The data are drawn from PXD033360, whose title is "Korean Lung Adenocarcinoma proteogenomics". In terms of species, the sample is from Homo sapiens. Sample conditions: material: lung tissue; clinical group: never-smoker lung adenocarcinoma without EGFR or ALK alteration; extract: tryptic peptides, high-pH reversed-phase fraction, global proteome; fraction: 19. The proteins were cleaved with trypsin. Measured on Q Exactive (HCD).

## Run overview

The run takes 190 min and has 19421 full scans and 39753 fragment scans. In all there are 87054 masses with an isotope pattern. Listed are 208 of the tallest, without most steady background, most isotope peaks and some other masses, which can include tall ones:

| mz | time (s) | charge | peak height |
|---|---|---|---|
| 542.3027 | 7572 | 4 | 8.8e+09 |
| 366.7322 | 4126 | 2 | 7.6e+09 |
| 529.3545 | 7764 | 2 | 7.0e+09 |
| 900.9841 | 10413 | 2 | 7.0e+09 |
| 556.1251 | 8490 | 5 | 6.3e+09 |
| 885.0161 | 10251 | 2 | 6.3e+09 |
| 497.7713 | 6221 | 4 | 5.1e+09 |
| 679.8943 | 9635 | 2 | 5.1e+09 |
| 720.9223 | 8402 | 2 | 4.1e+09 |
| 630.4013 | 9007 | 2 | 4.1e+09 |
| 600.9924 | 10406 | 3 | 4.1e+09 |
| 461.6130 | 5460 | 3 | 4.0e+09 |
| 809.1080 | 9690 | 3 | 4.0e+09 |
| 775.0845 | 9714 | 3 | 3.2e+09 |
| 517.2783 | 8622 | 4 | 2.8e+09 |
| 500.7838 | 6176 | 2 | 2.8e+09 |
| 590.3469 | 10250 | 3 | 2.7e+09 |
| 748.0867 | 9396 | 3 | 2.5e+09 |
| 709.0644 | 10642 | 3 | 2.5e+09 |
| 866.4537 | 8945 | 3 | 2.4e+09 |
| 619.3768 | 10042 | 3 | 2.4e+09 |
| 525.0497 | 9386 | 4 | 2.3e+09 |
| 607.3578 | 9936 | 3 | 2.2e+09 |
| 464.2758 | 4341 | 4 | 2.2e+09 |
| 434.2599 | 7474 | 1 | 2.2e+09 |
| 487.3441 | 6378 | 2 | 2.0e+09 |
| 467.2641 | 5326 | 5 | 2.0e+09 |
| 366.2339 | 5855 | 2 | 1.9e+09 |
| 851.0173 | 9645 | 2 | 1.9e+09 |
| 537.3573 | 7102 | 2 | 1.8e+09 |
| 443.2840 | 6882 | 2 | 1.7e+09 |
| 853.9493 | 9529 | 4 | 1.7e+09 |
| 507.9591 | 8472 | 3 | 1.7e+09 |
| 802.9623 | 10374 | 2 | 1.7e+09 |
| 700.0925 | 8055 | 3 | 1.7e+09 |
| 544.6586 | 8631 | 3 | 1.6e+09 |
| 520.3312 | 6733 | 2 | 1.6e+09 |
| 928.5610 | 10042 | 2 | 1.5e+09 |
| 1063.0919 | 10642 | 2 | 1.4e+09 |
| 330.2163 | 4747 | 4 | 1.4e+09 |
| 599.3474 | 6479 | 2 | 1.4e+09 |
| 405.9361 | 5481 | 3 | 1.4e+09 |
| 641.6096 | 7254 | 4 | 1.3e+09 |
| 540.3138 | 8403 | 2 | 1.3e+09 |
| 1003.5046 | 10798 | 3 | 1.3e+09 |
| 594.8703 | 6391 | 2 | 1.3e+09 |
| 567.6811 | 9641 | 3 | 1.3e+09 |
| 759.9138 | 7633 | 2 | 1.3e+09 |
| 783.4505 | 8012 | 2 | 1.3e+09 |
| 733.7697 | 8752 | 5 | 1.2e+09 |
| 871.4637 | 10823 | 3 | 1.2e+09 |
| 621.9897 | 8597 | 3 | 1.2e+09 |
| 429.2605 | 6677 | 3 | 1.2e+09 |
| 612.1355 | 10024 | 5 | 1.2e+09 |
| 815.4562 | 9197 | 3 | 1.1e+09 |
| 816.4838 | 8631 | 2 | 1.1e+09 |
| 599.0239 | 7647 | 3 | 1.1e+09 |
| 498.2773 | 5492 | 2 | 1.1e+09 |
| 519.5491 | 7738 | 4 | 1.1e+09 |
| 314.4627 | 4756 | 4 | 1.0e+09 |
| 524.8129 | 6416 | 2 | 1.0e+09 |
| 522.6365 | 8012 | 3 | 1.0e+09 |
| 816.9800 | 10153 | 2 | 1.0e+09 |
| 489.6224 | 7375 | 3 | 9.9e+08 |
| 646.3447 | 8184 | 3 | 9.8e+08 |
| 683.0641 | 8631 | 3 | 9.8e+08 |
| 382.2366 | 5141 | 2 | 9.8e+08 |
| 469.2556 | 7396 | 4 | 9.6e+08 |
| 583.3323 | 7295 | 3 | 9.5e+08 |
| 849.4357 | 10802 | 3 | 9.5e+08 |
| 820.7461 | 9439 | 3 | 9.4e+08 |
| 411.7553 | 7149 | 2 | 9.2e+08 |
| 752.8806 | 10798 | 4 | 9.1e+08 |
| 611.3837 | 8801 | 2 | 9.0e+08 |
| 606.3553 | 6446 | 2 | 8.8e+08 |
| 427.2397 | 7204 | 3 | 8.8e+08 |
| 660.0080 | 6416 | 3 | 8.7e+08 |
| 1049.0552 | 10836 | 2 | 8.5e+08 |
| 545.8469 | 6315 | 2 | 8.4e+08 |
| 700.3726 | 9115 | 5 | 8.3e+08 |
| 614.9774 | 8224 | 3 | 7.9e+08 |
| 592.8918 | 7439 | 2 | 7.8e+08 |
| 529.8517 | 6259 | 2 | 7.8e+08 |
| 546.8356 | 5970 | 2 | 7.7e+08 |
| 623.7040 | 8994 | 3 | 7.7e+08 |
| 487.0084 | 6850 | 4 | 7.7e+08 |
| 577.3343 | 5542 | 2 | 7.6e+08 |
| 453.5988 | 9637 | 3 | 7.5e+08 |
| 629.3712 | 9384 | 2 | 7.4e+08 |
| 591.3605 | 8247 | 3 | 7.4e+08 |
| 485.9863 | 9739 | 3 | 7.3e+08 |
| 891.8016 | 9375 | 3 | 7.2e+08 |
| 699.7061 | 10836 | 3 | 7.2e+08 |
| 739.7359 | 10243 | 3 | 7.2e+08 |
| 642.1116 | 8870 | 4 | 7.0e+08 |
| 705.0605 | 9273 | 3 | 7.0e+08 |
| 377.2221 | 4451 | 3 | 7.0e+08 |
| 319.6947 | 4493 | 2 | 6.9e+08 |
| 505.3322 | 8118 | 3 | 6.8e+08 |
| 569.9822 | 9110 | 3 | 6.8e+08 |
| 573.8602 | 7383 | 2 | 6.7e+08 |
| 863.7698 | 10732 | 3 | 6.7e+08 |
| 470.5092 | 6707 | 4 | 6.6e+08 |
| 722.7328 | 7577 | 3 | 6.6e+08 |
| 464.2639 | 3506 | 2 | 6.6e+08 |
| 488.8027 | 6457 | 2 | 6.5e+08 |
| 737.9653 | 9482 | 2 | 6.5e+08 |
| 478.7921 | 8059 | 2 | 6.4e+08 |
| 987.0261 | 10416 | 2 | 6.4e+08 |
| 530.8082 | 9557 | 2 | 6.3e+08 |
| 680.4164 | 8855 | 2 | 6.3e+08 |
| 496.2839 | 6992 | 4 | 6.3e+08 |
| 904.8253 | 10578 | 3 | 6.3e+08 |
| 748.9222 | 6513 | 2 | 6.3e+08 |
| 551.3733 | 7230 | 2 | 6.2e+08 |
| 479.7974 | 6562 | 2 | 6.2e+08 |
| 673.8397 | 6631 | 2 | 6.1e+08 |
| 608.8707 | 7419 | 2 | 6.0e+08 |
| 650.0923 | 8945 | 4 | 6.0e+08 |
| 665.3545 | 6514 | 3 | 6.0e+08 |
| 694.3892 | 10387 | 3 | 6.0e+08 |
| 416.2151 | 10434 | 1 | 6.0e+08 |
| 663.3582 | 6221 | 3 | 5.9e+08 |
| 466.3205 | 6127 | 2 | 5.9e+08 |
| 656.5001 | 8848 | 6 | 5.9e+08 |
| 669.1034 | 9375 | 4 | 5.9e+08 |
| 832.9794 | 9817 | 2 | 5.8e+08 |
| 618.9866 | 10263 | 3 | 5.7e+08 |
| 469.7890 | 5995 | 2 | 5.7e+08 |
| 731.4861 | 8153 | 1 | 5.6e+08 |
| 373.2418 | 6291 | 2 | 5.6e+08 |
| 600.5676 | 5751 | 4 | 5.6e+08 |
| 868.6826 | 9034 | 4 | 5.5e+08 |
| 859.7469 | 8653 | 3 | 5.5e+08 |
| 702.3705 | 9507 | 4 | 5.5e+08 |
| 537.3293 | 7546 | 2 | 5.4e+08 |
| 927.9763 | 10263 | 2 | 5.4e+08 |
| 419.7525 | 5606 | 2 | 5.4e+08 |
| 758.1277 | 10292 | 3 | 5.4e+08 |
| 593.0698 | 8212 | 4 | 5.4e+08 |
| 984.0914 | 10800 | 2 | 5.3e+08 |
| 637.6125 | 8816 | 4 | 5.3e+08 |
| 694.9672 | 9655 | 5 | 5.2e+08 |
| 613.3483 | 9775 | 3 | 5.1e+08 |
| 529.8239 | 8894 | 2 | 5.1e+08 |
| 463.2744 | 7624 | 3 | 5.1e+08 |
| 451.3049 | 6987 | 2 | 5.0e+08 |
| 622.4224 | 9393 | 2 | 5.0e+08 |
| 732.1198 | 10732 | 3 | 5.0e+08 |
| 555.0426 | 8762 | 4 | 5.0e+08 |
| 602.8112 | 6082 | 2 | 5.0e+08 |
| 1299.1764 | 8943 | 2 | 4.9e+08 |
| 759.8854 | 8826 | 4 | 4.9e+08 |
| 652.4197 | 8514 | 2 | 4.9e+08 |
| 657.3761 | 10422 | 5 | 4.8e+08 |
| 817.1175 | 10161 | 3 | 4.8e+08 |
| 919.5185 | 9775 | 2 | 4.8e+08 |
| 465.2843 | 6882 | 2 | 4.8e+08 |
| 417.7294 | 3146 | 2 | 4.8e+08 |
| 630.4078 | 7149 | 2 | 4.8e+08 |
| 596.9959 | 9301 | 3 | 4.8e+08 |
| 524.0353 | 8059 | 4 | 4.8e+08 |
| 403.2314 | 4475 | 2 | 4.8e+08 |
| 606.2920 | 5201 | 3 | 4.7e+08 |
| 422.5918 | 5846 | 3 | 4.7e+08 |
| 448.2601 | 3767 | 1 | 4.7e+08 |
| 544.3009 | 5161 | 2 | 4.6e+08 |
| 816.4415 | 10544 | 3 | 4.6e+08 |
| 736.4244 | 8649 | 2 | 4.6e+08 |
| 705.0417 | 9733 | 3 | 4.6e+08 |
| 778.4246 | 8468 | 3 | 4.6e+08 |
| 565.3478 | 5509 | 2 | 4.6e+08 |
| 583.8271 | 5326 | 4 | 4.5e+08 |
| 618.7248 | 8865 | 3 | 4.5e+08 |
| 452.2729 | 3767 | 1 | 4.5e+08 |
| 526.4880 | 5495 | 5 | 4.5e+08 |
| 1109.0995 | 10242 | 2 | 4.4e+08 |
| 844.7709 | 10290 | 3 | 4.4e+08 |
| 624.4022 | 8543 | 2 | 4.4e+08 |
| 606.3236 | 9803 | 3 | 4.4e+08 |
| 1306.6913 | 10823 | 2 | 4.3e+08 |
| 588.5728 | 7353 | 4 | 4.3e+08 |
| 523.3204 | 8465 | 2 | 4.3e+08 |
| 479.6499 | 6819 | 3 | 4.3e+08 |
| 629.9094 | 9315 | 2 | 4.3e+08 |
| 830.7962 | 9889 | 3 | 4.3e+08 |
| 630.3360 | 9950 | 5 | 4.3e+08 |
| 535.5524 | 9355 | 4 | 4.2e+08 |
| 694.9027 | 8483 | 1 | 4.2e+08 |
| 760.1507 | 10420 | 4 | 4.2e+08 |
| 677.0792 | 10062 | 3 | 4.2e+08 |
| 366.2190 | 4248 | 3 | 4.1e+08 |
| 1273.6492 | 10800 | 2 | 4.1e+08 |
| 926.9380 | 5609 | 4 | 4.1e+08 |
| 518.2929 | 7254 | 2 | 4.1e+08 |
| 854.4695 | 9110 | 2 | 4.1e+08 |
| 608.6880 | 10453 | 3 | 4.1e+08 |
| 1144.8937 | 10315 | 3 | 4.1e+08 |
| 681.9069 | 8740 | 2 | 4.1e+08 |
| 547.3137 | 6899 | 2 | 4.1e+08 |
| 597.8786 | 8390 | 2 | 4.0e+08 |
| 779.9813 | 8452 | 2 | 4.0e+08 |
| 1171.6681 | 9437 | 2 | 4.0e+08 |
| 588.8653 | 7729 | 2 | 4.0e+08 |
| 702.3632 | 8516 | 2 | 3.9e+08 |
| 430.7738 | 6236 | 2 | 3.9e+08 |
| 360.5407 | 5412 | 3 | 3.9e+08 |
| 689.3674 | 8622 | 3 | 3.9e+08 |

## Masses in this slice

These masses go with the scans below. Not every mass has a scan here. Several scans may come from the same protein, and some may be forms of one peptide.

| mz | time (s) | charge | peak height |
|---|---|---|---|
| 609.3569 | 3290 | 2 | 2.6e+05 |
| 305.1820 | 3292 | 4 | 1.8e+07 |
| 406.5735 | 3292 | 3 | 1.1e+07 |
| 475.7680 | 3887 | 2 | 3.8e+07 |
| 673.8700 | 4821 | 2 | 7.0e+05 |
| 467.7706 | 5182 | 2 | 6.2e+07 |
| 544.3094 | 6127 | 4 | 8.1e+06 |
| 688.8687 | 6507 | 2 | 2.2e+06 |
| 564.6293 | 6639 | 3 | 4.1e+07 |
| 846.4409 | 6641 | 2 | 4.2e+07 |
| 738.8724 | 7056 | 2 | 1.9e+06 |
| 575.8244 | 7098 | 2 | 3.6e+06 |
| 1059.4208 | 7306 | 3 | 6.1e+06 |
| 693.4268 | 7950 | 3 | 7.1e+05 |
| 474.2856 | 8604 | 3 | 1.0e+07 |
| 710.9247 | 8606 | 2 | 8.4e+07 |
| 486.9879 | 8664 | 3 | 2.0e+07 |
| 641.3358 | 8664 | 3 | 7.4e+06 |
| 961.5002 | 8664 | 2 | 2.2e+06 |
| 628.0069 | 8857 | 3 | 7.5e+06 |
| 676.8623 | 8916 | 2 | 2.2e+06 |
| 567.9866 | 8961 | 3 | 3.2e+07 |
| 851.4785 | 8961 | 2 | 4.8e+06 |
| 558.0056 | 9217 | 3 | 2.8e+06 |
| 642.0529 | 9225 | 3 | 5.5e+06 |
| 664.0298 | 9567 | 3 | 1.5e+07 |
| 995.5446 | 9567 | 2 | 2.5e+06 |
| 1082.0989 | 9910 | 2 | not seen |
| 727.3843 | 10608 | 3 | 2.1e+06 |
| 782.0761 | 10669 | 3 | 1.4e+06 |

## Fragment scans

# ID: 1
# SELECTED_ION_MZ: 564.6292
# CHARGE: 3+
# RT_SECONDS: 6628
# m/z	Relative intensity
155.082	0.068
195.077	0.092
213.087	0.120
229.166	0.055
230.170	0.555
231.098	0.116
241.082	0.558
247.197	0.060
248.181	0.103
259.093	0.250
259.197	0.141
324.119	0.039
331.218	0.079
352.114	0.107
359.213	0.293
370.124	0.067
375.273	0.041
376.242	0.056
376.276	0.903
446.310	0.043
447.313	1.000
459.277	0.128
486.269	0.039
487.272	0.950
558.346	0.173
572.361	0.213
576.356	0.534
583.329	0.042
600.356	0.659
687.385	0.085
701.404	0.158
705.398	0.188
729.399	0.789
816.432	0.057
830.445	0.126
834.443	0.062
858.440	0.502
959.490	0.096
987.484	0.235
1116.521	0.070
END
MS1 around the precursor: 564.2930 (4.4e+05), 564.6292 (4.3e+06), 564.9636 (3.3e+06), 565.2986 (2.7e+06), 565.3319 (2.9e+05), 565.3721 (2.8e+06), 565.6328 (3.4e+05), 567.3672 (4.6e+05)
Fragment annotation: {"230.170": "cleaved tag", "231.098": "int(EE-CO)", "241.082": "int(EE-H2O)", "259.093": "int(EE)", "331.218": "a1", "359.213": "b1", "376.276": "y1", "447.313": "y2", "459.277": "a2", "487.272": "b2", "558.346": "y3-H2O", "572.361": "a3", "576.356": "y3", "583.329": "b3-NH3", "600.356": "b3", "687.385": "y4-H2O", "701.404": "a4", "705.398": "y4", "729.399": "b4", "816.432": "y5-H2O", "830.445": "a5", "834.443": "y5", "858.440": "b5", "959.490": "a6", "987.484": "b6", "1116.521": "b7"}
Sequences that fit: {"[TMT6plex]-EQLEEEEEAK[TMT6plex]": "99%"}
Source protein: Myosin-9 (MYH9, P35579)

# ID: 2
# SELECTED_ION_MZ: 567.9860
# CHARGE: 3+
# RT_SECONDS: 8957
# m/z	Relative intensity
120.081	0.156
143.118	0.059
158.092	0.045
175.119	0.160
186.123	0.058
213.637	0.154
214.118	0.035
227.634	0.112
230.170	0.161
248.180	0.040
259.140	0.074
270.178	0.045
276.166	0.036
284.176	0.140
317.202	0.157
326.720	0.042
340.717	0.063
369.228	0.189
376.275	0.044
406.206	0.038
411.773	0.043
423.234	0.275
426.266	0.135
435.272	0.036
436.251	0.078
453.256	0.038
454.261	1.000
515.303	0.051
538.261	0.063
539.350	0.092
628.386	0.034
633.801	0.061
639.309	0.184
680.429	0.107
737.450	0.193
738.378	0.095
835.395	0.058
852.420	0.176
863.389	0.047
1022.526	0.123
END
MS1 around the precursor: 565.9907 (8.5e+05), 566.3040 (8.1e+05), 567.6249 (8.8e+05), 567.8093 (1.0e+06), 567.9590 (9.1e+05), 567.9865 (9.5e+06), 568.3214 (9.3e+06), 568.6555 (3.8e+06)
Fragment annotation: {"120.081": "imm(F)", "158.092": "y1-NH3", "175.119": "y1", "186.123": "int(NV-CO)", "214.118": "int(NV)", "227.634": "b2++", "230.170": "cleaved tag", "259.140": "y2-NH3", "276.166": "y2", "284.176": "b3++", "317.202": "b1", "340.717": "b4++", "369.228": "b5++", "406.206": "y3-NH3", "423.234": "y3", "426.266": "a2", "436.251": "b2-H2O", "454.261": "b2", "538.261": "y4", "539.350": "a3", "639.309": "y5", "680.429": "b4", "737.450": "b5", "738.378": "y6", "835.395": "y7-NH3", "852.420": "y7", "1022.526": "y9"}
Sequences that fit: {"[TMT6plex]-SHLLGINVTDFTR": "99%"}
Source protein: Myosin-9 (MYH9, P35579)

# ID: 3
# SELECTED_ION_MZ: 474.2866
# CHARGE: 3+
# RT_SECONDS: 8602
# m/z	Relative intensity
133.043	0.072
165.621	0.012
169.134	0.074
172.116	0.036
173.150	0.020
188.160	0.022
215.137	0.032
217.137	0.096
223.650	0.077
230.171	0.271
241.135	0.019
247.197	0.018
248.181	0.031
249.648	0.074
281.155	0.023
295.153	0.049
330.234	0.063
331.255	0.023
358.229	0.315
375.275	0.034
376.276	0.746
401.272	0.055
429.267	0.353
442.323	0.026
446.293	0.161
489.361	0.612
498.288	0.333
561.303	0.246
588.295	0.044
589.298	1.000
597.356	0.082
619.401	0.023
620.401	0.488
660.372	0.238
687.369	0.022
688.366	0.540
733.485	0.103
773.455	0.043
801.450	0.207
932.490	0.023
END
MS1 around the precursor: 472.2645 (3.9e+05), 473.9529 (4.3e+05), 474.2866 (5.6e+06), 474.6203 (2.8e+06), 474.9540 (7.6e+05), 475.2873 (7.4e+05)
Fragment annotation: {"133.043": "imm(C(cam))", "230.171": "cleaved tag", "330.234": "a1", "358.229": "b1", "376.276": "y1", "401.272": "a2", "429.267": "b2", "489.361": "y2", "561.303": "a3", "589.298": "b3", "620.401": "y3", "660.372": "a4", "688.366": "b4", "733.485": "y4", "773.455": "a5", "801.450": "b5", "932.490": "b6"}
Sequences that fit: {"[TMT6plex]-QAC[Carbamidomethyl]VLMIK[TMT6plex]": "99%"}
Source protein: Myosin-9 (MYH9, P35579)

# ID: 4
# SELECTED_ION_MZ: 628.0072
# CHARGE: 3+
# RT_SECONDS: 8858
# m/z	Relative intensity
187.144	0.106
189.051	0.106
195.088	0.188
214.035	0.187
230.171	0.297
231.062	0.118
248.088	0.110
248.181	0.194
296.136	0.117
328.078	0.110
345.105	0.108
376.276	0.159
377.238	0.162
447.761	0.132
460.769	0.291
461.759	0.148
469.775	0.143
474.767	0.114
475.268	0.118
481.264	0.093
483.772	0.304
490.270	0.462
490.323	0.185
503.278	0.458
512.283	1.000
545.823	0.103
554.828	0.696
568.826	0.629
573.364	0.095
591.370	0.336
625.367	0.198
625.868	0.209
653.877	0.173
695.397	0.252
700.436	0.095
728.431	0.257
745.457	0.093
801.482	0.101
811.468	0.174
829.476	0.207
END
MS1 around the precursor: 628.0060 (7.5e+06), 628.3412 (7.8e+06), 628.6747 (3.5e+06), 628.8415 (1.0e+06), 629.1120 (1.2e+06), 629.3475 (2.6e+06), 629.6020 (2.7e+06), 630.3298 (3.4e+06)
Fragment annotation: {"195.088": "int(HG)", "230.171": "cleaved tag", "231.062": "y2-NH3", "248.088": "y2", "296.136": "int(THG)", "345.105": "y3-NH3", "377.238": "b1", "474.767": "b6-H2O++", "475.268": "b6-H2O++ M+1", "483.772": "b6++", "490.323": "b2", "503.278": "b7-H2O++", "512.283": "b7++", "568.826": "b8++", "573.364": "b3-H2O", "591.370": "b3", "625.367": "b9++", "625.868": "b9++ M+1", "653.877": "b10++", "695.397": "b11-H2O++", "700.436": "a4", "728.431": "b4", "801.482": "a5", "811.468": "b5-H2O", "829.476": "b5"}
Sequences that fit: {"[TMT6plex]-FLTHTHGLLGTLNND": "99%"}
Source protein: Sushi domain-containing protein 2 (SUSD2, Q9UGT4)

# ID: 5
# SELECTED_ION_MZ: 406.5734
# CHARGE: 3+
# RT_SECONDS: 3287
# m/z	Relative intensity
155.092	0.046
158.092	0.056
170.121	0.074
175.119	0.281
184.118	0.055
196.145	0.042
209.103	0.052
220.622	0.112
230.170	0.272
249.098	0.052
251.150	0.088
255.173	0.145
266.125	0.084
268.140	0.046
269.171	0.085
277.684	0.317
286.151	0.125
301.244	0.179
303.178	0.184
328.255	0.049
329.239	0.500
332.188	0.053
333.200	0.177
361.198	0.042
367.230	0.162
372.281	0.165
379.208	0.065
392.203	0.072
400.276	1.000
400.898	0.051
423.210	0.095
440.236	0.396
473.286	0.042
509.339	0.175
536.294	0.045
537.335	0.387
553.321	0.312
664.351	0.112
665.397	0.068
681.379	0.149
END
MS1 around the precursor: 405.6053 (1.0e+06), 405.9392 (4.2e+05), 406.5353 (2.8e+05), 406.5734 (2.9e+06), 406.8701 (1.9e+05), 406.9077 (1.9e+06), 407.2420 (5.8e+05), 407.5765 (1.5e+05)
Fragment annotation: {"158.092": "y1-NH3", "175.119": "y1", "209.103": "int(AH)", "220.622": "y3++", "230.170": "cleaved tag", "251.150": "int(LH)", "266.125": "int(HQ)", "269.171": "b3++", "286.151": "y2-NH3", "301.244": "a1", "303.178": "y2", "329.239": "b1", "333.200": "b4++", "372.281": "a2", "379.208": "int(HQL)", "400.276": "b2", "400.898": "p-NH3+++", "423.210": "y3-NH3", "440.236": "y3", "509.339": "a3", "536.294": "y4-NH3", "537.335": "b3", "553.321": "y4", "664.351": "y5-NH3", "665.397": "b4", "681.379": "y5"}
Sequences that fit: {"[TMT6plex]-VAHQLHQR": "99%"}
Source protein: Sushi domain-containing protein 2 (SUSD2, Q9UGT4)

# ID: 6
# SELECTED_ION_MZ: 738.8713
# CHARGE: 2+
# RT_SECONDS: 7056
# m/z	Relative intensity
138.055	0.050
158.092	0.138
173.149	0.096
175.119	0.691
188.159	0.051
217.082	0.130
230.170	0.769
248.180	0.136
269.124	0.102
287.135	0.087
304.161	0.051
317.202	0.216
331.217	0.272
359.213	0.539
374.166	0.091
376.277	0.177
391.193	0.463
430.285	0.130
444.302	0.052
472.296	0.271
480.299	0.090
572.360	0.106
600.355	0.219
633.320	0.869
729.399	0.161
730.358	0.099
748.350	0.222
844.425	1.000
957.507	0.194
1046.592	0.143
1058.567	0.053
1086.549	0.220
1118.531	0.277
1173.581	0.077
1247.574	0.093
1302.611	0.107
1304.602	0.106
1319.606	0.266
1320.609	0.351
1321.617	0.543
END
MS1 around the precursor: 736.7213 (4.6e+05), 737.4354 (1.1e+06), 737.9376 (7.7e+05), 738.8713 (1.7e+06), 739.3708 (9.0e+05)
Fragment annotation: {"158.092": "y1-NH3", "175.119": "y1", "217.082": "int(ES)", "230.170": "cleaved tag", "287.135": "y2-NH3", "304.161": "y2", "331.217": "a1", "359.213": "b1", "374.166": "y3-NH3", "391.193": "y3", "444.302": "a2", "472.296": "b2", "572.360": "a3", "600.355": "b3", "633.320": "y5", "729.399": "b4", "730.358": "p-NH3++", "748.350": "y6", "844.425": "b5", "957.507": "b6", "1086.549": "b7", "1118.531": "y9", "1173.581": "b8"}
Sequences that fit: {"[TMT6plex]-ELQEDLESER": "99%"}
Source protein: Myosin-9 (MYH9, P35579)

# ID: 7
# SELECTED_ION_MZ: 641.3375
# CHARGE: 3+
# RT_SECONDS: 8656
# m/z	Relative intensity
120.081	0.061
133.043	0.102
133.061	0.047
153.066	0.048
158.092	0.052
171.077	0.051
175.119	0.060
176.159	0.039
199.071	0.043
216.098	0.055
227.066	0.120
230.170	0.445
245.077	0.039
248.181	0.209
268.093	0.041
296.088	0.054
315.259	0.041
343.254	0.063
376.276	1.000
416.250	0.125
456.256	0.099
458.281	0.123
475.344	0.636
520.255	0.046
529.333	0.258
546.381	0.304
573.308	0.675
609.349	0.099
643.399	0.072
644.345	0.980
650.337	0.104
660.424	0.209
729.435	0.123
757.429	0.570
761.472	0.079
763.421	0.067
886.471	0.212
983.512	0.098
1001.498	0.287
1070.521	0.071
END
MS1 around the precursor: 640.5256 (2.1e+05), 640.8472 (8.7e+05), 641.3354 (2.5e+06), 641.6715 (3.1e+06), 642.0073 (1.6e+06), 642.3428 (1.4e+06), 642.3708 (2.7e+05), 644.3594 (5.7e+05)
Fragment annotation: {"133.043": "imm(C(cam))", "216.098": "int(TN)", "227.066": "int(ED-H2O)", "230.170": "cleaved tag", "245.077": "int(ED)", "315.259": "a1", "343.254": "b1", "376.276": "y1", "458.281": "b2", "475.344": "y2", "546.381": "y3", "573.308": "b3", "643.399": "y4-NH3", "644.345": "b4", "660.424": "y4", "729.435": "a5", "757.429": "b5", "761.472": "y5", "886.471": "b6", "1001.498": "b7"}
Sequences that fit: {"[TMT6plex]-LDDAIEDC[Carbamidomethyl]TNAVK[TMT6plex]": "99%"}
Source protein: DnaJ homolog subfamily C member 7 (DNAJC7, Q99615)

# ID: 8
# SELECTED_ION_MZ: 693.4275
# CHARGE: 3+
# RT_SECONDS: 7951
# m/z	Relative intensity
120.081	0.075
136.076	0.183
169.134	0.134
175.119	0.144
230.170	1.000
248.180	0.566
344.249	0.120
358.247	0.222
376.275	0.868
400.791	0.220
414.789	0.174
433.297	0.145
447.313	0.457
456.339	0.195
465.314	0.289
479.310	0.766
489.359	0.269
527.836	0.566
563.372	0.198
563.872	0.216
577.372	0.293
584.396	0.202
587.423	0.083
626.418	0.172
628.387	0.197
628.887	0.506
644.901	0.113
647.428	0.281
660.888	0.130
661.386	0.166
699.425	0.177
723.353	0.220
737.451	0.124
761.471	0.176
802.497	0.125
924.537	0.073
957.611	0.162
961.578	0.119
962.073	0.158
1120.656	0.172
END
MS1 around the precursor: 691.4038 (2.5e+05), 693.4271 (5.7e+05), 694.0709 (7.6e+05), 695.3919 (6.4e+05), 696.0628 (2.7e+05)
Fragment annotation: -
Sequences that fit: no reliable match

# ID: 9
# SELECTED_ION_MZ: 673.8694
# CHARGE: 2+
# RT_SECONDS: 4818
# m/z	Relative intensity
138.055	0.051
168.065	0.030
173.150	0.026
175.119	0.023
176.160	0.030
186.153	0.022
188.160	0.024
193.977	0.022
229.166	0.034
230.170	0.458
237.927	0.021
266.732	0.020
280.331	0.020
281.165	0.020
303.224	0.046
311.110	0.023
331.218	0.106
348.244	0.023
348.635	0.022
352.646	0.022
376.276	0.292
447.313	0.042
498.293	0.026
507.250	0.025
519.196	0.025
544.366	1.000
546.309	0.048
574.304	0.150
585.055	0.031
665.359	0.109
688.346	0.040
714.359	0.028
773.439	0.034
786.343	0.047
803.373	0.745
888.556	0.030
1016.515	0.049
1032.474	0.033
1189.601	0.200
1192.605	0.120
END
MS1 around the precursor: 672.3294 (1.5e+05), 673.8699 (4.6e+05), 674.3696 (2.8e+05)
Fragment annotation: {"230.170": "cleaved tag", "303.224": "a1", "331.218": "b1", "376.276": "y1", "447.313": "y2", "544.366": "y3", "546.309": "a3", "574.304": "b3", "665.359": "p-NH3++", "688.346": "b4", "773.439": "y5", "786.343": "b5-NH3", "803.373": "b5", "1016.515": "y7"}
Sequences that fit: {"[TMT6plex]-TNENDPAK[TMT6plex]": "99%"}
Source protein: Small ribosomal subunit protein mS29 (DAP3, P51398)

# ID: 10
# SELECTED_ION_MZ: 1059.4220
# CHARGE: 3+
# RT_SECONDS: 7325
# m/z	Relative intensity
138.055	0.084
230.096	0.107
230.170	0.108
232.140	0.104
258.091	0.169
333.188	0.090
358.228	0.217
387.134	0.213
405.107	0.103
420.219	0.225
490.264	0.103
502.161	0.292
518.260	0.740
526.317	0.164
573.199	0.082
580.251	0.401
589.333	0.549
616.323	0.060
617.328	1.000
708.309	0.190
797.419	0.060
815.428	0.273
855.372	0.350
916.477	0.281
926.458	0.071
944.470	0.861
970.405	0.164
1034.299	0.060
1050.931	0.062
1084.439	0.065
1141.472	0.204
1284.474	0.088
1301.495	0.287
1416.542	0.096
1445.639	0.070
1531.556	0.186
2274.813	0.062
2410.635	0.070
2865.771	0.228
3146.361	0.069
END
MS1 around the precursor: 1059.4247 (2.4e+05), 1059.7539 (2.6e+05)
Fragment annotation: {"230.096": "int(PC[Carbamidomethyl]-CO)", "230.170": "cleaved tag", "232.140": "y2", "258.091": "int(PC[Carbamidomethyl])", "333.188": "y3", "358.228": "b1", "387.134": "int(EPC[Carbamidomethyl])", "405.107": "int(C[Carbamidomethyl]ED)", "420.219": "y4", "490.264": "a2", "502.161": "int(PC[Carbamidomethyl]ED)", "518.260": "b2", "573.199": "int(PC[Carbamidomethyl]EDA)", "580.251": "y5", "589.333": "a3", "617.328": "b3", "708.309": "y6", "797.419": "b5-H2O", "815.428": "b5", "855.372": "y7", "916.477": "a6", "926.458": "b6-H2O", "944.470": "b6", "970.405": "y8", "1084.439": "y9", "1141.472": "y10", "1284.474": "y11-NH3", "1301.495": "y11", "1531.556": "y13"}
Sequences that fit: {"[TMT6plex]-QC[Carbamidomethyl]VPTEPC[Carbamidomethyl]EDAEDDC[Carbamidomethyl]GNDFQC[Carbamidomethyl]STGR": "99%"}
Source protein: Complement component C9 (C9, P02748)

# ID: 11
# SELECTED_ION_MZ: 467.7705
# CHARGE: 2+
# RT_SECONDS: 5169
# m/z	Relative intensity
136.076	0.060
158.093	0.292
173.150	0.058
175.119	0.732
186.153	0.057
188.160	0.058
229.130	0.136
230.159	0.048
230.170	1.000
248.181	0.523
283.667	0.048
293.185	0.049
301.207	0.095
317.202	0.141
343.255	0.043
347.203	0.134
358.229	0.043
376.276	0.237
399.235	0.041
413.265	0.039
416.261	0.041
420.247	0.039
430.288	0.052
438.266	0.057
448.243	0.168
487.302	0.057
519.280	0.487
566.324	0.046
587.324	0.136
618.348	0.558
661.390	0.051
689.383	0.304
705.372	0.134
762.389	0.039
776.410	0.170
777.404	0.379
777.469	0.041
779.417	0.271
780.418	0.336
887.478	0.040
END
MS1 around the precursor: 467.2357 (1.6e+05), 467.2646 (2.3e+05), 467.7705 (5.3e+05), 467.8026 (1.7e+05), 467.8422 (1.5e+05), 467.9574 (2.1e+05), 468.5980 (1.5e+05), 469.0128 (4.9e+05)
Fragment annotation: {"158.093": "y1-NH3", "175.119": "y1", "229.130": "y2-NH3", "230.170": "cleaved tag", "317.202": "b1", "399.235": "y4-NH3", "416.261": "y4", "420.247": "a2", "448.243": "b2", "487.302": "y5", "519.280": "b3", "618.348": "b4", "661.390": "a5", "689.383": "b5"}
Sequences that fit: {"[TMT6plex]-SMAVAAR": "99%"}
Source protein: Myosin-9 (MYH9, P35579) (or a close relative)

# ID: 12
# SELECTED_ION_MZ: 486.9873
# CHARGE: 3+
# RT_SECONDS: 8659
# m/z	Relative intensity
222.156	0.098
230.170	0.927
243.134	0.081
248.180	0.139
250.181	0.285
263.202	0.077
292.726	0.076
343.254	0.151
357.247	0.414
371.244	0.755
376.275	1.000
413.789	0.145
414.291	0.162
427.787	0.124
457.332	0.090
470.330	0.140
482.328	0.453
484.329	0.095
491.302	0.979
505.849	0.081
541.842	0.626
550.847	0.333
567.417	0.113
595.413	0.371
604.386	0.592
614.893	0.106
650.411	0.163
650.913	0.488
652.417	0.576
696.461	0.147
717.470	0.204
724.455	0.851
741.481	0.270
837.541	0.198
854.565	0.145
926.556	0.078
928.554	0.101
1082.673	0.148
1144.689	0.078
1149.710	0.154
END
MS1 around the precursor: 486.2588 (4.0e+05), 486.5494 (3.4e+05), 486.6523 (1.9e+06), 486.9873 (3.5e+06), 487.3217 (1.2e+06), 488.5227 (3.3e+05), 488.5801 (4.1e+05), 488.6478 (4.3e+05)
Fragment annotation: {"230.170": "cleaved tag", "243.134": "int(LE)", "250.181": "b2++", "343.254": "b1", "371.244": "b4++", "376.275": "y1", "427.787": "b5++", "482.328": "b2-NH3", "484.329": "b6++", "491.302": "y2", "541.842": "b7++", "595.413": "b3-NH3", "604.386": "y3", "717.470": "y4", "724.455": "b4-NH3", "741.481": "b4", "837.541": "b5-NH3", "854.565": "b5", "1082.673": "b7"}
Sequences that fit: {"[TMT6plex]-LRLEIIDK[TMT6plex] selected as M+1": "99%"}
Source protein: Mitochondrial disaggregase (CLPB, Q9H078)

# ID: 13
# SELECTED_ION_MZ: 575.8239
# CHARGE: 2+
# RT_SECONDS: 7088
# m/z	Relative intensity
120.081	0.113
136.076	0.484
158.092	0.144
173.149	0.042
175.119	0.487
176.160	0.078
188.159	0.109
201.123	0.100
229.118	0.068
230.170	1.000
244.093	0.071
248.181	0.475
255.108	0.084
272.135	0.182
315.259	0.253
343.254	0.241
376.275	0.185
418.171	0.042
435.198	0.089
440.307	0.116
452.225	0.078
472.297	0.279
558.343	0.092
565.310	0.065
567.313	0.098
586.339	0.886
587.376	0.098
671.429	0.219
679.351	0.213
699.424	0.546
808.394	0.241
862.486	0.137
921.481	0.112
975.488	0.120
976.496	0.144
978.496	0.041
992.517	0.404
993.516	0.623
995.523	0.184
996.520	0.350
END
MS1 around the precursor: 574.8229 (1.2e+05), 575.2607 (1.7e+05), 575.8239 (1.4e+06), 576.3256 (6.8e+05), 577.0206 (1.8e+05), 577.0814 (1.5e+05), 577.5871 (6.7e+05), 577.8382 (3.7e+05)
Fragment annotation: {"136.076": "imm(Y)", "158.092": "y1-NH3", "175.119": "y1", "230.170": "cleaved tag", "244.093": "int(EN)", "272.135": "y2-NH3", "315.259": "a1", "343.254": "b1", "435.198": "y3-NH3", "452.225": "y3", "472.297": "b2", "558.343": "a3", "565.310": "y4", "567.313": "p-NH3++", "586.339": "b3", "671.429": "a4", "679.351": "y5", "699.424": "b4", "808.394": "y6", "862.486": "b5"}
Sequences that fit: {"[TMT6plex]-IENIYNR": "99%"}
Source protein: Long-chain-fatty-acid--CoA ligase 5 (ACSL5, Q9ULC5)

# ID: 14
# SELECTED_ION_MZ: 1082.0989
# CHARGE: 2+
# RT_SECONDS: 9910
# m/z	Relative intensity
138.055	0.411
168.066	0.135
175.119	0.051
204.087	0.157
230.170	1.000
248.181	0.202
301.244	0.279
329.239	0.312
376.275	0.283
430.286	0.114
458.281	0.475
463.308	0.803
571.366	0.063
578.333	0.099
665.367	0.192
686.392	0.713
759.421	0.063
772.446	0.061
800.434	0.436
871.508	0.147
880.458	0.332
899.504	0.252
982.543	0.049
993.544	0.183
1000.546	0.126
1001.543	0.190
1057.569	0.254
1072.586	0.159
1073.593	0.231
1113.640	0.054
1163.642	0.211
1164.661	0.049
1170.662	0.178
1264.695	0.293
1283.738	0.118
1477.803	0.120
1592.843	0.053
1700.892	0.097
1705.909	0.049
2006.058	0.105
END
Fragment annotation: {"230.170": "cleaved tag", "301.244": "a1", "329.239": "b1", "376.275": "y1", "430.286": "a2", "458.281": "b2", "463.308": "y2", "571.366": "b3", "578.333": "y3", "665.367": "y4", "686.392": "b4", "772.446": "a5", "800.434": "b5", "871.508": "a6", "880.458": "y6", "899.504": "b6", "982.543": "b7-H2O", "993.544": "y7", "1000.546": "b7", "1057.569": "b8", "1073.593": "p-NH3++", "1163.642": "y9", "1170.662": "b9", "1264.695": "y10", "1283.738": "b10", "1477.803": "y12", "1592.843": "y13", "1700.892": "b14", "1705.909": "y14"}
Sequences that fit: {"[TMT6plex]-VELDNVTGLLSQSDSK[TMT6plex]": "99%"}
Source protein: Myosin-9 (MYH9, P35579)

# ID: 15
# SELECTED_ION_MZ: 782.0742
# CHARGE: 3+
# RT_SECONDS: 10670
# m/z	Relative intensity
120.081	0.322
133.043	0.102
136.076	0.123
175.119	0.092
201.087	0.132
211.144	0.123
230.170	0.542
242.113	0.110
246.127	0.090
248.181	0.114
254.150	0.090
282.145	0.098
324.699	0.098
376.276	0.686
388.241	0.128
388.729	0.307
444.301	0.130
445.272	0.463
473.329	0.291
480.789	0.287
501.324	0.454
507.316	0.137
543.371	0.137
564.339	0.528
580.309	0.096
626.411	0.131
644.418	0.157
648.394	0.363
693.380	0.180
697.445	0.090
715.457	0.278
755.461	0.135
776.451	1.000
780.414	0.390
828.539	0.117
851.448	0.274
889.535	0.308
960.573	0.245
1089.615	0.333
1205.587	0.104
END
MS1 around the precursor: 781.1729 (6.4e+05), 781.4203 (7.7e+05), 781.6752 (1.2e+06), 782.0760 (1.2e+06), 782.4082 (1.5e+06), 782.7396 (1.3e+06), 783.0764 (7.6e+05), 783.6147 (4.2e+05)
Fragment annotation: {"120.081": "imm(F)", "133.043": "imm(C(cam))", "201.087": "int(AE)", "230.170": "cleaved tag", "376.276": "y1", "388.241": "b2", "473.329": "a3", "501.324": "b3", "507.316": "y2", "564.339": "y3", "648.394": "b4", "693.380": "y4", "776.451": "b5", "780.414": "y5", "851.448": "y6", "889.535": "b6", "960.573": "b7", "1089.615": "b8"}
Sequences that fit: {"[TMT6plex]-SALFQLAEMC[Carbamidomethyl]LASEGMK[TMT6plex]": "99%"}
Source protein: HMG box transcription factor BBX (BBX, Q8WY36)

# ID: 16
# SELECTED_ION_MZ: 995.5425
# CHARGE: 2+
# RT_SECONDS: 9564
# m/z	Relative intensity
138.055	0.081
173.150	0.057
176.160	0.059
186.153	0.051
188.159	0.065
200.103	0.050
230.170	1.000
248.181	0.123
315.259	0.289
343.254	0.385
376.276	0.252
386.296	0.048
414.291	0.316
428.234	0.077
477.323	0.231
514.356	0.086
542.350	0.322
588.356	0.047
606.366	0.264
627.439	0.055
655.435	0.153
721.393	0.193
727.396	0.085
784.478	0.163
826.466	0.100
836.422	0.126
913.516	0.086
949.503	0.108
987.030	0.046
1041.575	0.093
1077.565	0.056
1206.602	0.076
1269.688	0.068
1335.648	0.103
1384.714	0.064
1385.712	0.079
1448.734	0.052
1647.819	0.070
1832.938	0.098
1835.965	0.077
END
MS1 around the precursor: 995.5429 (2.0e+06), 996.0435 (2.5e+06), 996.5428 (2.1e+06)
Fragment annotation: {"200.103": "int(AQ)", "230.170": "cleaved tag", "315.259": "a1", "343.254": "b1", "376.276": "y1", "386.296": "a2", "414.291": "b2", "477.323": "y2", "514.356": "a3", "542.350": "b3", "588.356": "y3-H2O", "606.366": "y3", "627.439": "a4", "655.435": "b4", "721.393": "y4", "784.478": "b5", "836.422": "y5", "913.516": "b6", "949.503": "y6", "987.030": "p-NH3++", "1041.575": "b7", "1077.565": "y7", "1206.602": "y8", "1269.688": "b9", "1335.648": "y9", "1384.714": "b10", "1385.712": "b10 M+1", "1448.734": "y10", "1647.819": "y12"}
Sequences that fit: {"[TMT6plex]-IAQLEEQLDN[Deamidated]ETK[TMT6plex]": "99%"}
Source protein: Myosin-9 (MYH9, P35579)

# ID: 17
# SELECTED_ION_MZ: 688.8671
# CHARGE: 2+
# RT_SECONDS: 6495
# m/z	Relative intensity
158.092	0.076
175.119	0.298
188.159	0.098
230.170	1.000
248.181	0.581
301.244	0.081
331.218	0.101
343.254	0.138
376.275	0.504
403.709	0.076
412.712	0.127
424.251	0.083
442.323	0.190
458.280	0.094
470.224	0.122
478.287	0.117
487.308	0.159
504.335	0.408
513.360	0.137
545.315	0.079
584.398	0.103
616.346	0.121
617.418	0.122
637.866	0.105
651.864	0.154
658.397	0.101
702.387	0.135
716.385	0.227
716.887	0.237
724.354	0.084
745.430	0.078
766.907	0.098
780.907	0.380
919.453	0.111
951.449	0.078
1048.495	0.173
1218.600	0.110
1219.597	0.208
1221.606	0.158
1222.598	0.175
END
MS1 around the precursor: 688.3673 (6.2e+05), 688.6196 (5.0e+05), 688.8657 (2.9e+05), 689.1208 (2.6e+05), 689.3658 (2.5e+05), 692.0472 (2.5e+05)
Fragment annotation: {"158.092": "y1-NH3", "175.119": "y1", "230.170": "cleaved tag", "301.244": "a1", "458.280": "b2", "545.315": "b3", "658.397": "b4", "745.430": "b5", "919.453": "y8", "1048.495": "y9"}
Sequences that fit: {"[TMT6plex]-VESLSQEAER": "90%"}
Source protein: Charged multivesicular body protein 7 (CHMP7, Q8WUX9)

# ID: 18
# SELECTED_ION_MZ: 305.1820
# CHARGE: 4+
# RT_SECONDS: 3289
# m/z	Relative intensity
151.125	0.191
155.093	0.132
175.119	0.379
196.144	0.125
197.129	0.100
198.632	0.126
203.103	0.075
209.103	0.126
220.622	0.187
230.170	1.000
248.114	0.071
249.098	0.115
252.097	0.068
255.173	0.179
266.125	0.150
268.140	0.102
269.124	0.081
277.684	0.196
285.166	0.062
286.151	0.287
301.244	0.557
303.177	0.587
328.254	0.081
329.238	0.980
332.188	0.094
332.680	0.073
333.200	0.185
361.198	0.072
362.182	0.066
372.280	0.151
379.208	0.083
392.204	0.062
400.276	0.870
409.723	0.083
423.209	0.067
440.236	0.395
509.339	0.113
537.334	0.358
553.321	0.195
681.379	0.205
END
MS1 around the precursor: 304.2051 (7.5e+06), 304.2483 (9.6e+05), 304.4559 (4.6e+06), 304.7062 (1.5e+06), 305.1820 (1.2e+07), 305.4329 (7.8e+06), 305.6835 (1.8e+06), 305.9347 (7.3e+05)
Same neutral mass as scan 5, in a different charge state and at about the same time. Recurring here: that scan's b3, b4++, y1, y2, y3, y3++, y4 and y5.
Fragment annotation: {"175.119": "y1", "209.103": "int(AH)", "220.622": "y3++", "230.170": "cleaved tag", "266.125": "int(HQ)", "285.166": "y2-H2O", "286.151": "y2-NH3", "301.244": "a1", "303.177": "y2", "329.238": "b1", "332.680": "y5-NH3++", "333.200": "b4++", "372.280": "a2", "379.208": "int(HQL)", "400.276": "b2", "409.723": "y6++", "423.209": "y3-NH3", "440.236": "y3", "509.339": "a3", "537.334": "b3", "553.321": "y4", "681.379": "y5"}
Sequences that fit: {"[TMT6plex]-VAHQLHQR": "99%"}
Source protein: Sushi domain-containing protein 2 (SUSD2, Q9UGT4)

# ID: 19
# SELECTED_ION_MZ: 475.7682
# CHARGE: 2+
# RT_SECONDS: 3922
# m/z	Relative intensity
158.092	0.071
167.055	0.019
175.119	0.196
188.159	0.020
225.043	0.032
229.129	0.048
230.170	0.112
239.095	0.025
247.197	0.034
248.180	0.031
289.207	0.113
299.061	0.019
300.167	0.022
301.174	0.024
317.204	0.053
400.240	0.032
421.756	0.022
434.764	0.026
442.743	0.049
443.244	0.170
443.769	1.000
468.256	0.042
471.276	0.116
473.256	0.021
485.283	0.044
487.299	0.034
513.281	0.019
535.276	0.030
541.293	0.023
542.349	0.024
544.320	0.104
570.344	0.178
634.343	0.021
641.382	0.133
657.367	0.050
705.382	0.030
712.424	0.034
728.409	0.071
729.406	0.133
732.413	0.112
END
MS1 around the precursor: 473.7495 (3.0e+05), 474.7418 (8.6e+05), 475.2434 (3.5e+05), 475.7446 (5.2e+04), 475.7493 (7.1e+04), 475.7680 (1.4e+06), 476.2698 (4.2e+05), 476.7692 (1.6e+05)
Compared with scan 11, this peptide measures about 16.00 Da heavier. Shared peaks include scan 11's b1, y1 and y5. Moved by the same mass: scan 11's b3 to 535.276, b4 to 634.343, b5 to 705.382.
Fragment annotation: {"158.092": "y1-NH3", "175.119": "y1", "229.129": "y2-NH3", "230.170": "cleaved tag", "289.207": "a1", "300.167": "y3-NH3", "317.204": "b1", "400.240": "b2-CH4SO", "443.769": "p-CH4SO++", "471.276": "b3-CH4SO", "487.299": "y5", "535.276": "b3", "570.344": "b4-CH4SO", "634.343": "b4", "641.382": "b5-CH4SO", "705.382": "b5", "712.424": "b6-CH4SO"}
Sequences that fit: {"[TMT6plex]-SM[Oxidation]AVAAR": "99%"}
Source protein: Myosin-9 (MYH9, P35579) (or a close relative)

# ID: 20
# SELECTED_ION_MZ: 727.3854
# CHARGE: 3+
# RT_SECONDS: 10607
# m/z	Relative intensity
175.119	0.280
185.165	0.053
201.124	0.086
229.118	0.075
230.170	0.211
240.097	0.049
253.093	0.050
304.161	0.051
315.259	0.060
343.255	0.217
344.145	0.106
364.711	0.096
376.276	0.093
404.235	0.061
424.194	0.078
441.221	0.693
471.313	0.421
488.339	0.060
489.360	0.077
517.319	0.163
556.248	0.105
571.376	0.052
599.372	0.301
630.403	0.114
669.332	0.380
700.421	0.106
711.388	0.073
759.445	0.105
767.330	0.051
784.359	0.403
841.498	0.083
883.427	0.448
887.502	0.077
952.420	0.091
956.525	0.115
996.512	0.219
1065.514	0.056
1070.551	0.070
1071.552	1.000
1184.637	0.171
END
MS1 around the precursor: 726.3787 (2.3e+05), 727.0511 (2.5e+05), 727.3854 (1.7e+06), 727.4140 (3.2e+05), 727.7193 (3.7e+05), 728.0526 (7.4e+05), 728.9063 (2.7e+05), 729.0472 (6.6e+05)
Fragment annotation: {"175.119": "y1", "201.124": "int(LD-CO)", "229.118": "int(LD)", "230.170": "cleaved tag", "253.093": "int(DH)", "304.161": "y2", "315.259": "a1", "343.255": "b1", "344.145": "int(LDD)", "424.194": "y3-NH3", "441.221": "y3", "471.313": "b2", "556.248": "y4", "571.376": "a3", "599.372": "b3", "669.332": "y5", "711.388": "b4-NH3", "767.330": "y6-NH3", "784.359": "y6", "841.498": "b5", "883.427": "y7", "956.525": "b6", "996.512": "y8", "1071.552": "b7", "1184.637": "b8"}
Sequences that fit: {"[TMT6plex]-LQQELDDLLVDLDHQ[Deamidated]R": "99%"}
Source protein: Myosin-9 (MYH9, P35579)

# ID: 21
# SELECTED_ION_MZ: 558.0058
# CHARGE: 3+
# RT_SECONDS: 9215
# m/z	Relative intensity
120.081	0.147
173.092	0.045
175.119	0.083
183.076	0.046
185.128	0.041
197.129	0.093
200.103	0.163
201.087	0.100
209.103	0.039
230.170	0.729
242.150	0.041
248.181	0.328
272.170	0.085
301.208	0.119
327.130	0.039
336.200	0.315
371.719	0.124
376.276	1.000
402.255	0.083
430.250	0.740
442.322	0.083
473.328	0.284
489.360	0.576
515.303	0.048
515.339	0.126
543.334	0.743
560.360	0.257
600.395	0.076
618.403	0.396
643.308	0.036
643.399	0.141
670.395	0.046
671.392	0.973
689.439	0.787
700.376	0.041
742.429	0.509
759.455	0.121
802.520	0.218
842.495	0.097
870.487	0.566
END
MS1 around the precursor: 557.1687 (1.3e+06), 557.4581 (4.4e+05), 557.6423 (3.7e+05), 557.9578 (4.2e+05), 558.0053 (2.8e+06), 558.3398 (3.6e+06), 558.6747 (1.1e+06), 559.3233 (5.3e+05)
Fragment annotation: {"173.092": "int(AE-CO)", "183.076": "int(AE-H2O)", "185.128": "int(IA)", "200.103": "int(QA)", "201.087": "int(AE)", "230.170": "cleaved tag", "242.150": "int(LQ)", "301.208": "b1", "376.276": "y1", "402.255": "a2", "430.250": "b2", "489.360": "y2", "515.339": "a3", "543.334": "b3", "600.395": "y3-H2O", "618.403": "y3", "643.399": "a4", "671.392": "b4", "689.439": "y4", "742.429": "b5", "802.520": "y5", "842.495": "a6", "870.487": "b6"}
Sequences that fit: {"[TMT6plex]-AELQAQIAELK[TMT6plex]": "99%"}
Source protein: Myosin-9 (MYH9, P35579)

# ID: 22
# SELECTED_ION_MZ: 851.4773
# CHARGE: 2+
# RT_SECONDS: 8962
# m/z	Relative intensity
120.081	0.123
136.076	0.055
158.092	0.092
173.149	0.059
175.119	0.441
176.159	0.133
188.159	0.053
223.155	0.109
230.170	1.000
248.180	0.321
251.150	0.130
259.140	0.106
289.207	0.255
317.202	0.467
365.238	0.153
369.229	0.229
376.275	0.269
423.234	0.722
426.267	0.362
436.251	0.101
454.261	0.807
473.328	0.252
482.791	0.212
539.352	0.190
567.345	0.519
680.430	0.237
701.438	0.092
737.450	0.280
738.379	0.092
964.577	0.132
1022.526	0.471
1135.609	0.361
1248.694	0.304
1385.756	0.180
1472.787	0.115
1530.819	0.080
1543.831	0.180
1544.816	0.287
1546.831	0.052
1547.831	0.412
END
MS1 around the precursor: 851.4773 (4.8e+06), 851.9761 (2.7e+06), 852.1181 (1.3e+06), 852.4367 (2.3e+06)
The same neutral mass as scan 2, at another charge and at about the same time. The peaks in common include scan 2's b1, b2, b4, b5, y1, y3, y6 and y9.
Fragment annotation: {"120.081": "imm(F)", "158.092": "y1-NH3", "175.119": "y1", "223.155": "int(HL-CO)", "230.170": "cleaved tag", "251.150": "int(HL)", "259.140": "y2-NH3", "289.207": "a1", "317.202": "b1", "423.234": "y3", "426.267": "a2", "436.251": "b2-H2O", "454.261": "b2", "482.791": "b7++", "539.352": "a3", "567.345": "b3", "680.430": "b4", "737.450": "b5", "738.379": "y6", "964.577": "b7", "1022.526": "y9", "1135.609": "y10", "1248.694": "y11", "1385.756": "y12"}
Sequences that fit: {"[TMT6plex]-SHLLGINVTDFTR": "99%"}
Source protein: Myosin-9 (MYH9, P35579)

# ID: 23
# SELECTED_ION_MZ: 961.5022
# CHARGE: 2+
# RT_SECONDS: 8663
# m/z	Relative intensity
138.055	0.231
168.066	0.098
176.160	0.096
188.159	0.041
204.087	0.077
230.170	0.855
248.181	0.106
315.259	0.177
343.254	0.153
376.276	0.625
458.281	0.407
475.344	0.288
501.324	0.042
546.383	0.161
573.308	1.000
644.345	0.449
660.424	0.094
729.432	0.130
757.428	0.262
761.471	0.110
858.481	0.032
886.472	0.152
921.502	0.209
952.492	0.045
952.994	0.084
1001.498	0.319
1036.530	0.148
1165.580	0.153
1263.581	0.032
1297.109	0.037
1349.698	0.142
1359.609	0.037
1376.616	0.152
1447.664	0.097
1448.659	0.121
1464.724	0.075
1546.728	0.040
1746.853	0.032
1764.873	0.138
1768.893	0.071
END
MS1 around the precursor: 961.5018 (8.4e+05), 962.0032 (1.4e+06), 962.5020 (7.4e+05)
The same neutral mass as scan 7, at another charge and at about the same time. Shared peaks include that scan's b5, b6, b7, y1, y2, y3, y4 and y5.
Fragment annotation: {"230.170": "cleaved tag", "315.259": "a1", "343.254": "b1", "376.276": "y1", "458.281": "b2", "475.344": "y2", "546.383": "y3", "573.308": "b3", "644.345": "b4", "660.424": "y4", "729.432": "a5", "757.428": "b5", "761.471": "y5", "858.481": "a6", "886.472": "b6", "921.502": "y6", "952.492": "p-H2O++", "952.994": "p-NH3++", "1001.498": "b7", "1036.530": "y7", "1165.580": "y8", "1349.698": "y10", "1376.616": "b10", "1447.664": "b11", "1448.659": "b11 M+1", "1464.724": "y11", "1546.728": "b12"}
Sequences that fit: {"[TMT6plex]-LDDAIEDC[Carbamidomethyl]TNAVK[TMT6plex]": "99%"}
Source protein: DnaJ homolog subfamily C member 7 (DNAJC7, Q99615)

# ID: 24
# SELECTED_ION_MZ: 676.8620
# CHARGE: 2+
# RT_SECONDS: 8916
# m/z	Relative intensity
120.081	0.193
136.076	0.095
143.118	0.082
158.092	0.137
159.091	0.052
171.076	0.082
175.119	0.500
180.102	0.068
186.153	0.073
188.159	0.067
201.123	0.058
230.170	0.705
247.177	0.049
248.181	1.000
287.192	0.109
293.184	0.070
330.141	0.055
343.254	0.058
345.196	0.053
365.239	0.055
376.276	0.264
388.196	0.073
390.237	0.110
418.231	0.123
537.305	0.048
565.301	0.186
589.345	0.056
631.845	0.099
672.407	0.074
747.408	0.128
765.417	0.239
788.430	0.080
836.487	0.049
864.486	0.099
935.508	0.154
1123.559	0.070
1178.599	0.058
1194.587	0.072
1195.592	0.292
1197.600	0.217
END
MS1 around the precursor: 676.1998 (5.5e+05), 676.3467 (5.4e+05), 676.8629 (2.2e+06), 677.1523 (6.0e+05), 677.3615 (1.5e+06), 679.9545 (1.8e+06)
Fragment annotation: {"120.081": "imm(F)", "158.092": "y1-NH3", "175.119": "y1", "230.170": "cleaved tag", "287.192": "b1", "330.141": "y3-NH3", "390.237": "a2", "418.231": "b2", "537.305": "a3", "565.301": "b3", "747.408": "b5-H2O", "765.417": "b5", "788.430": "y8", "836.487": "a6", "864.486": "b6", "1178.599": "b10"}
Sequences that fit: {"[TMT6plex]-GMFLSVAAGDR": "99%"}
Source protein: Sushi domain-containing protein 2 (SUSD2, Q9UGT4)

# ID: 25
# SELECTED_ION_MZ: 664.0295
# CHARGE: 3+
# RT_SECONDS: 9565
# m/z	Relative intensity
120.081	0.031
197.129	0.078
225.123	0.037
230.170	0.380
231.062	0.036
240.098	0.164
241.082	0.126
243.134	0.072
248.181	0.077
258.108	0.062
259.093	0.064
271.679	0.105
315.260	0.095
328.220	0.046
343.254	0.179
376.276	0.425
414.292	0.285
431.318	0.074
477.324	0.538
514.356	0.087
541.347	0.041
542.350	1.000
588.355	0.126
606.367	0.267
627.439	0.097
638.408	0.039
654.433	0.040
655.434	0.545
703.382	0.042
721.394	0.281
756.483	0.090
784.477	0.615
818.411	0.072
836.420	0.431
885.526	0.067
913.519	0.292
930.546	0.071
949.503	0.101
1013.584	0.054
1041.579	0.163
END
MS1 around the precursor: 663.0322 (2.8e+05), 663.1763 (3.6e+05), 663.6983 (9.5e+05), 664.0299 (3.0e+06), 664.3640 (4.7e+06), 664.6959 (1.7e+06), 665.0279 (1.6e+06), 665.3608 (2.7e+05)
The same neutral mass as scan 16, at another charge and at about the same time. Shared peaks include scan 16's b6, b7, y1, y2, y3, y4, y5 and y6.
Fragment annotation: {"225.123": "int(LE-H2O)", "230.170": "cleaved tag", "231.062": "int(DN[Deamidated])", "240.098": "int(EQ-H2O)", "241.082": "int(EE-H2O)", "243.134": "int(LE)", "258.108": "int(EQ)", "259.093": "int(EE)", "315.260": "a1", "343.254": "b1", "376.276": "y1", "414.292": "b2", "477.324": "y2", "514.356": "a3", "542.350": "b3", "588.355": "y3-H2O", "606.367": "y3", "627.439": "a4", "638.408": "b4-NH3", "655.434": "b4", "703.382": "y4-H2O", "721.394": "y4", "756.483": "a5", "784.477": "b5", "818.411": "y5-H2O", "836.420": "y5", "885.526": "a6", "913.519": "b6", "949.503": "y6", "1013.584": "a7", "1041.579": "b7"}
Sequences that fit: {"[TMT6plex]-IAQLEEQLDN[Deamidated]ETK[TMT6plex]": "99%"}
Source protein: Myosin-9 (MYH9, P35579)

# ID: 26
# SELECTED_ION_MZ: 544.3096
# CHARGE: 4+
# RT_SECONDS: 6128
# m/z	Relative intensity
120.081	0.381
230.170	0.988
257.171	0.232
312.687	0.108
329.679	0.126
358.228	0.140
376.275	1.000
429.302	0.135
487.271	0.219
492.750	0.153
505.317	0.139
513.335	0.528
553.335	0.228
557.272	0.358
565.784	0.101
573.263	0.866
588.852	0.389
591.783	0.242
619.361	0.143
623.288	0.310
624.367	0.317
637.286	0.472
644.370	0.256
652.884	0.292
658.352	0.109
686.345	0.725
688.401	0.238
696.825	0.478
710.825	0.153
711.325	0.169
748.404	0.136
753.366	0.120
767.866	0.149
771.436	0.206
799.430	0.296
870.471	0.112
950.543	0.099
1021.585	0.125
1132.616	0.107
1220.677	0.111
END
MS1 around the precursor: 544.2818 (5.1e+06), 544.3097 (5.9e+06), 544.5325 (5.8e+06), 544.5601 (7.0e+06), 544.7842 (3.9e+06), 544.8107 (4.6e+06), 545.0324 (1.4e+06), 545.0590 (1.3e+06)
Fragment annotation: {"230.170": "cleaved tag", "376.275": "y1", "429.302": "int(AK[TMT6plex])", "505.317": "y2", "553.335": "y5++", "573.263": "b5", "588.852": "y6++", "619.361": "y3", "644.370": "y7-NH3++", "652.884": "y7++", "658.352": "a6", "686.345": "b6", "688.401": "y8++", "748.404": "y4", "771.436": "a7", "799.430": "b7", "870.471": "b8"}
Sequences that fit: {"ASREEILAQAK[TMT6plex]ENEK[TMT6plex]": "99%"}
Source protein: Myosin-9 (MYH9, P35579)

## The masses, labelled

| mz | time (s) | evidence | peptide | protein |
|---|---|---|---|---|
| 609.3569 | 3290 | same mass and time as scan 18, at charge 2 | [TMT6plex]-VAHQLHQR | SUSD2 |
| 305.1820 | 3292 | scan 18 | [TMT6plex]-VAHQLHQR | SUSD2 |
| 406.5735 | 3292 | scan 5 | [TMT6plex]-VAHQLHQR | SUSD2 |
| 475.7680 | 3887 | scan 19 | [TMT6plex]-SM[Oxidation]AVAAR | MYH9 (or a close relative) |
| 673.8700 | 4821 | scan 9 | [TMT6plex]-TNENDPAK[TMT6plex] | DAP3 |
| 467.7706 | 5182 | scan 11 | [TMT6plex]-SMAVAAR | MYH9 (or a close relative) |
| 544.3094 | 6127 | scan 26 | ASREEILAQAK[TMT6plex]ENEK[TMT6plex] | MYH9 |
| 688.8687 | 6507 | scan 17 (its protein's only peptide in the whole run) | [TMT6plex]-VESLSQEAER | CHMP7 (rests on one peptide) |
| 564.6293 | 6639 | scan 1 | [TMT6plex]-EQLEEEEEAK[TMT6plex] | MYH9 |
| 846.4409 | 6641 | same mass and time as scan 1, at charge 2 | [TMT6plex]-EQLEEEEEAK[TMT6plex] | MYH9 |
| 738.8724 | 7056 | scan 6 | [TMT6plex]-ELQEDLESER | MYH9 |
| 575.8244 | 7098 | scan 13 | [TMT6plex]-IENIYNR | ACSL5 |
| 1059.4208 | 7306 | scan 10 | [TMT6plex]-QC[Carbamidomethyl]VPTEPC[Carbamidomethyl]EDAEDDC[Carbamidomethyl]GNDFQC[Carbamidomethyl]STGR | C9 |
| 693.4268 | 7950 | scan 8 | unknown | - |
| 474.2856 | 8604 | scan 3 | [TMT6plex]-QAC[Carbamidomethyl]VLMIK[TMT6plex] | MYH9 |
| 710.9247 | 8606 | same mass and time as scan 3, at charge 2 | [TMT6plex]-QAC[Carbamidomethyl]VLMIK[TMT6plex] | MYH9 |
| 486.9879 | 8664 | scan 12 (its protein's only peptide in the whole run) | [TMT6plex]-LRLEIIDK[TMT6plex] selected as M+1 | CLPB (rests on one peptide) |
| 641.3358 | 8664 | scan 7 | [TMT6plex]-LDDAIEDC[Carbamidomethyl]TNAVK[TMT6plex] | DNAJC7 |
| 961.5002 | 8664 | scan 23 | [TMT6plex]-LDDAIEDC[Carbamidomethyl]TNAVK[TMT6plex] | DNAJC7 |
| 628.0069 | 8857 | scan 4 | [TMT6plex]-FLTHTHGLLGTLNND | SUSD2 |
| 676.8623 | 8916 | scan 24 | [TMT6plex]-GMFLSVAAGDR | SUSD2 |
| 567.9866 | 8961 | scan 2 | [TMT6plex]-SHLLGINVTDFTR | MYH9 |
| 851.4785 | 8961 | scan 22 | [TMT6plex]-SHLLGINVTDFTR | MYH9 |
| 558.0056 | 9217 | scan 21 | [TMT6plex]-AELQAQIAELK[TMT6plex] | MYH9 |
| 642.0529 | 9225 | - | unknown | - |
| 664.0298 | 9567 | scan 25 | [TMT6plex]-IAQLEEQLDN[Deamidated]ETK[TMT6plex] | MYH9 |
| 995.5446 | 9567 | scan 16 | [TMT6plex]-IAQLEEQLDN[Deamidated]ETK[TMT6plex] | MYH9 |
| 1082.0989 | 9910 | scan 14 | [TMT6plex]-VELDNVTGLLSQSDSK[TMT6plex] | MYH9 |
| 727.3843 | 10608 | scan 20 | [TMT6plex]-LQQELDDLLVDLDHQ[Deamidated]R | MYH9 |
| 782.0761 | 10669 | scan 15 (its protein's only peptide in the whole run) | [TMT6plex]-SALFQLAEMC[Carbamidomethyl]LASEGMK[TMT6plex] | BBX (rests on one peptide) |

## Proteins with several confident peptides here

- Scans 1, 2, 3, 6, 11, 14, 16, 19, 20, 21, 22, 25 and 26: 10 peptides of Myosin-9 (MYH9, P35579). These scans cover residues 375-387, 738-745, 1065-1075, 1115-1124, 1280-1295, 1343-1352, 1418-1433, 1606-1612, 1659-1673 and 1816-1828 of its 1960 residues. 1 of the peptides could also come from a close relative.
- Scans 4, 5, 18 and 24: 3 peptides of Sushi domain-containing protein 2 (SUSD2, Q9UGT4). These scans cover residues 548-558, 588-602 and 707-714 of its 822 residues.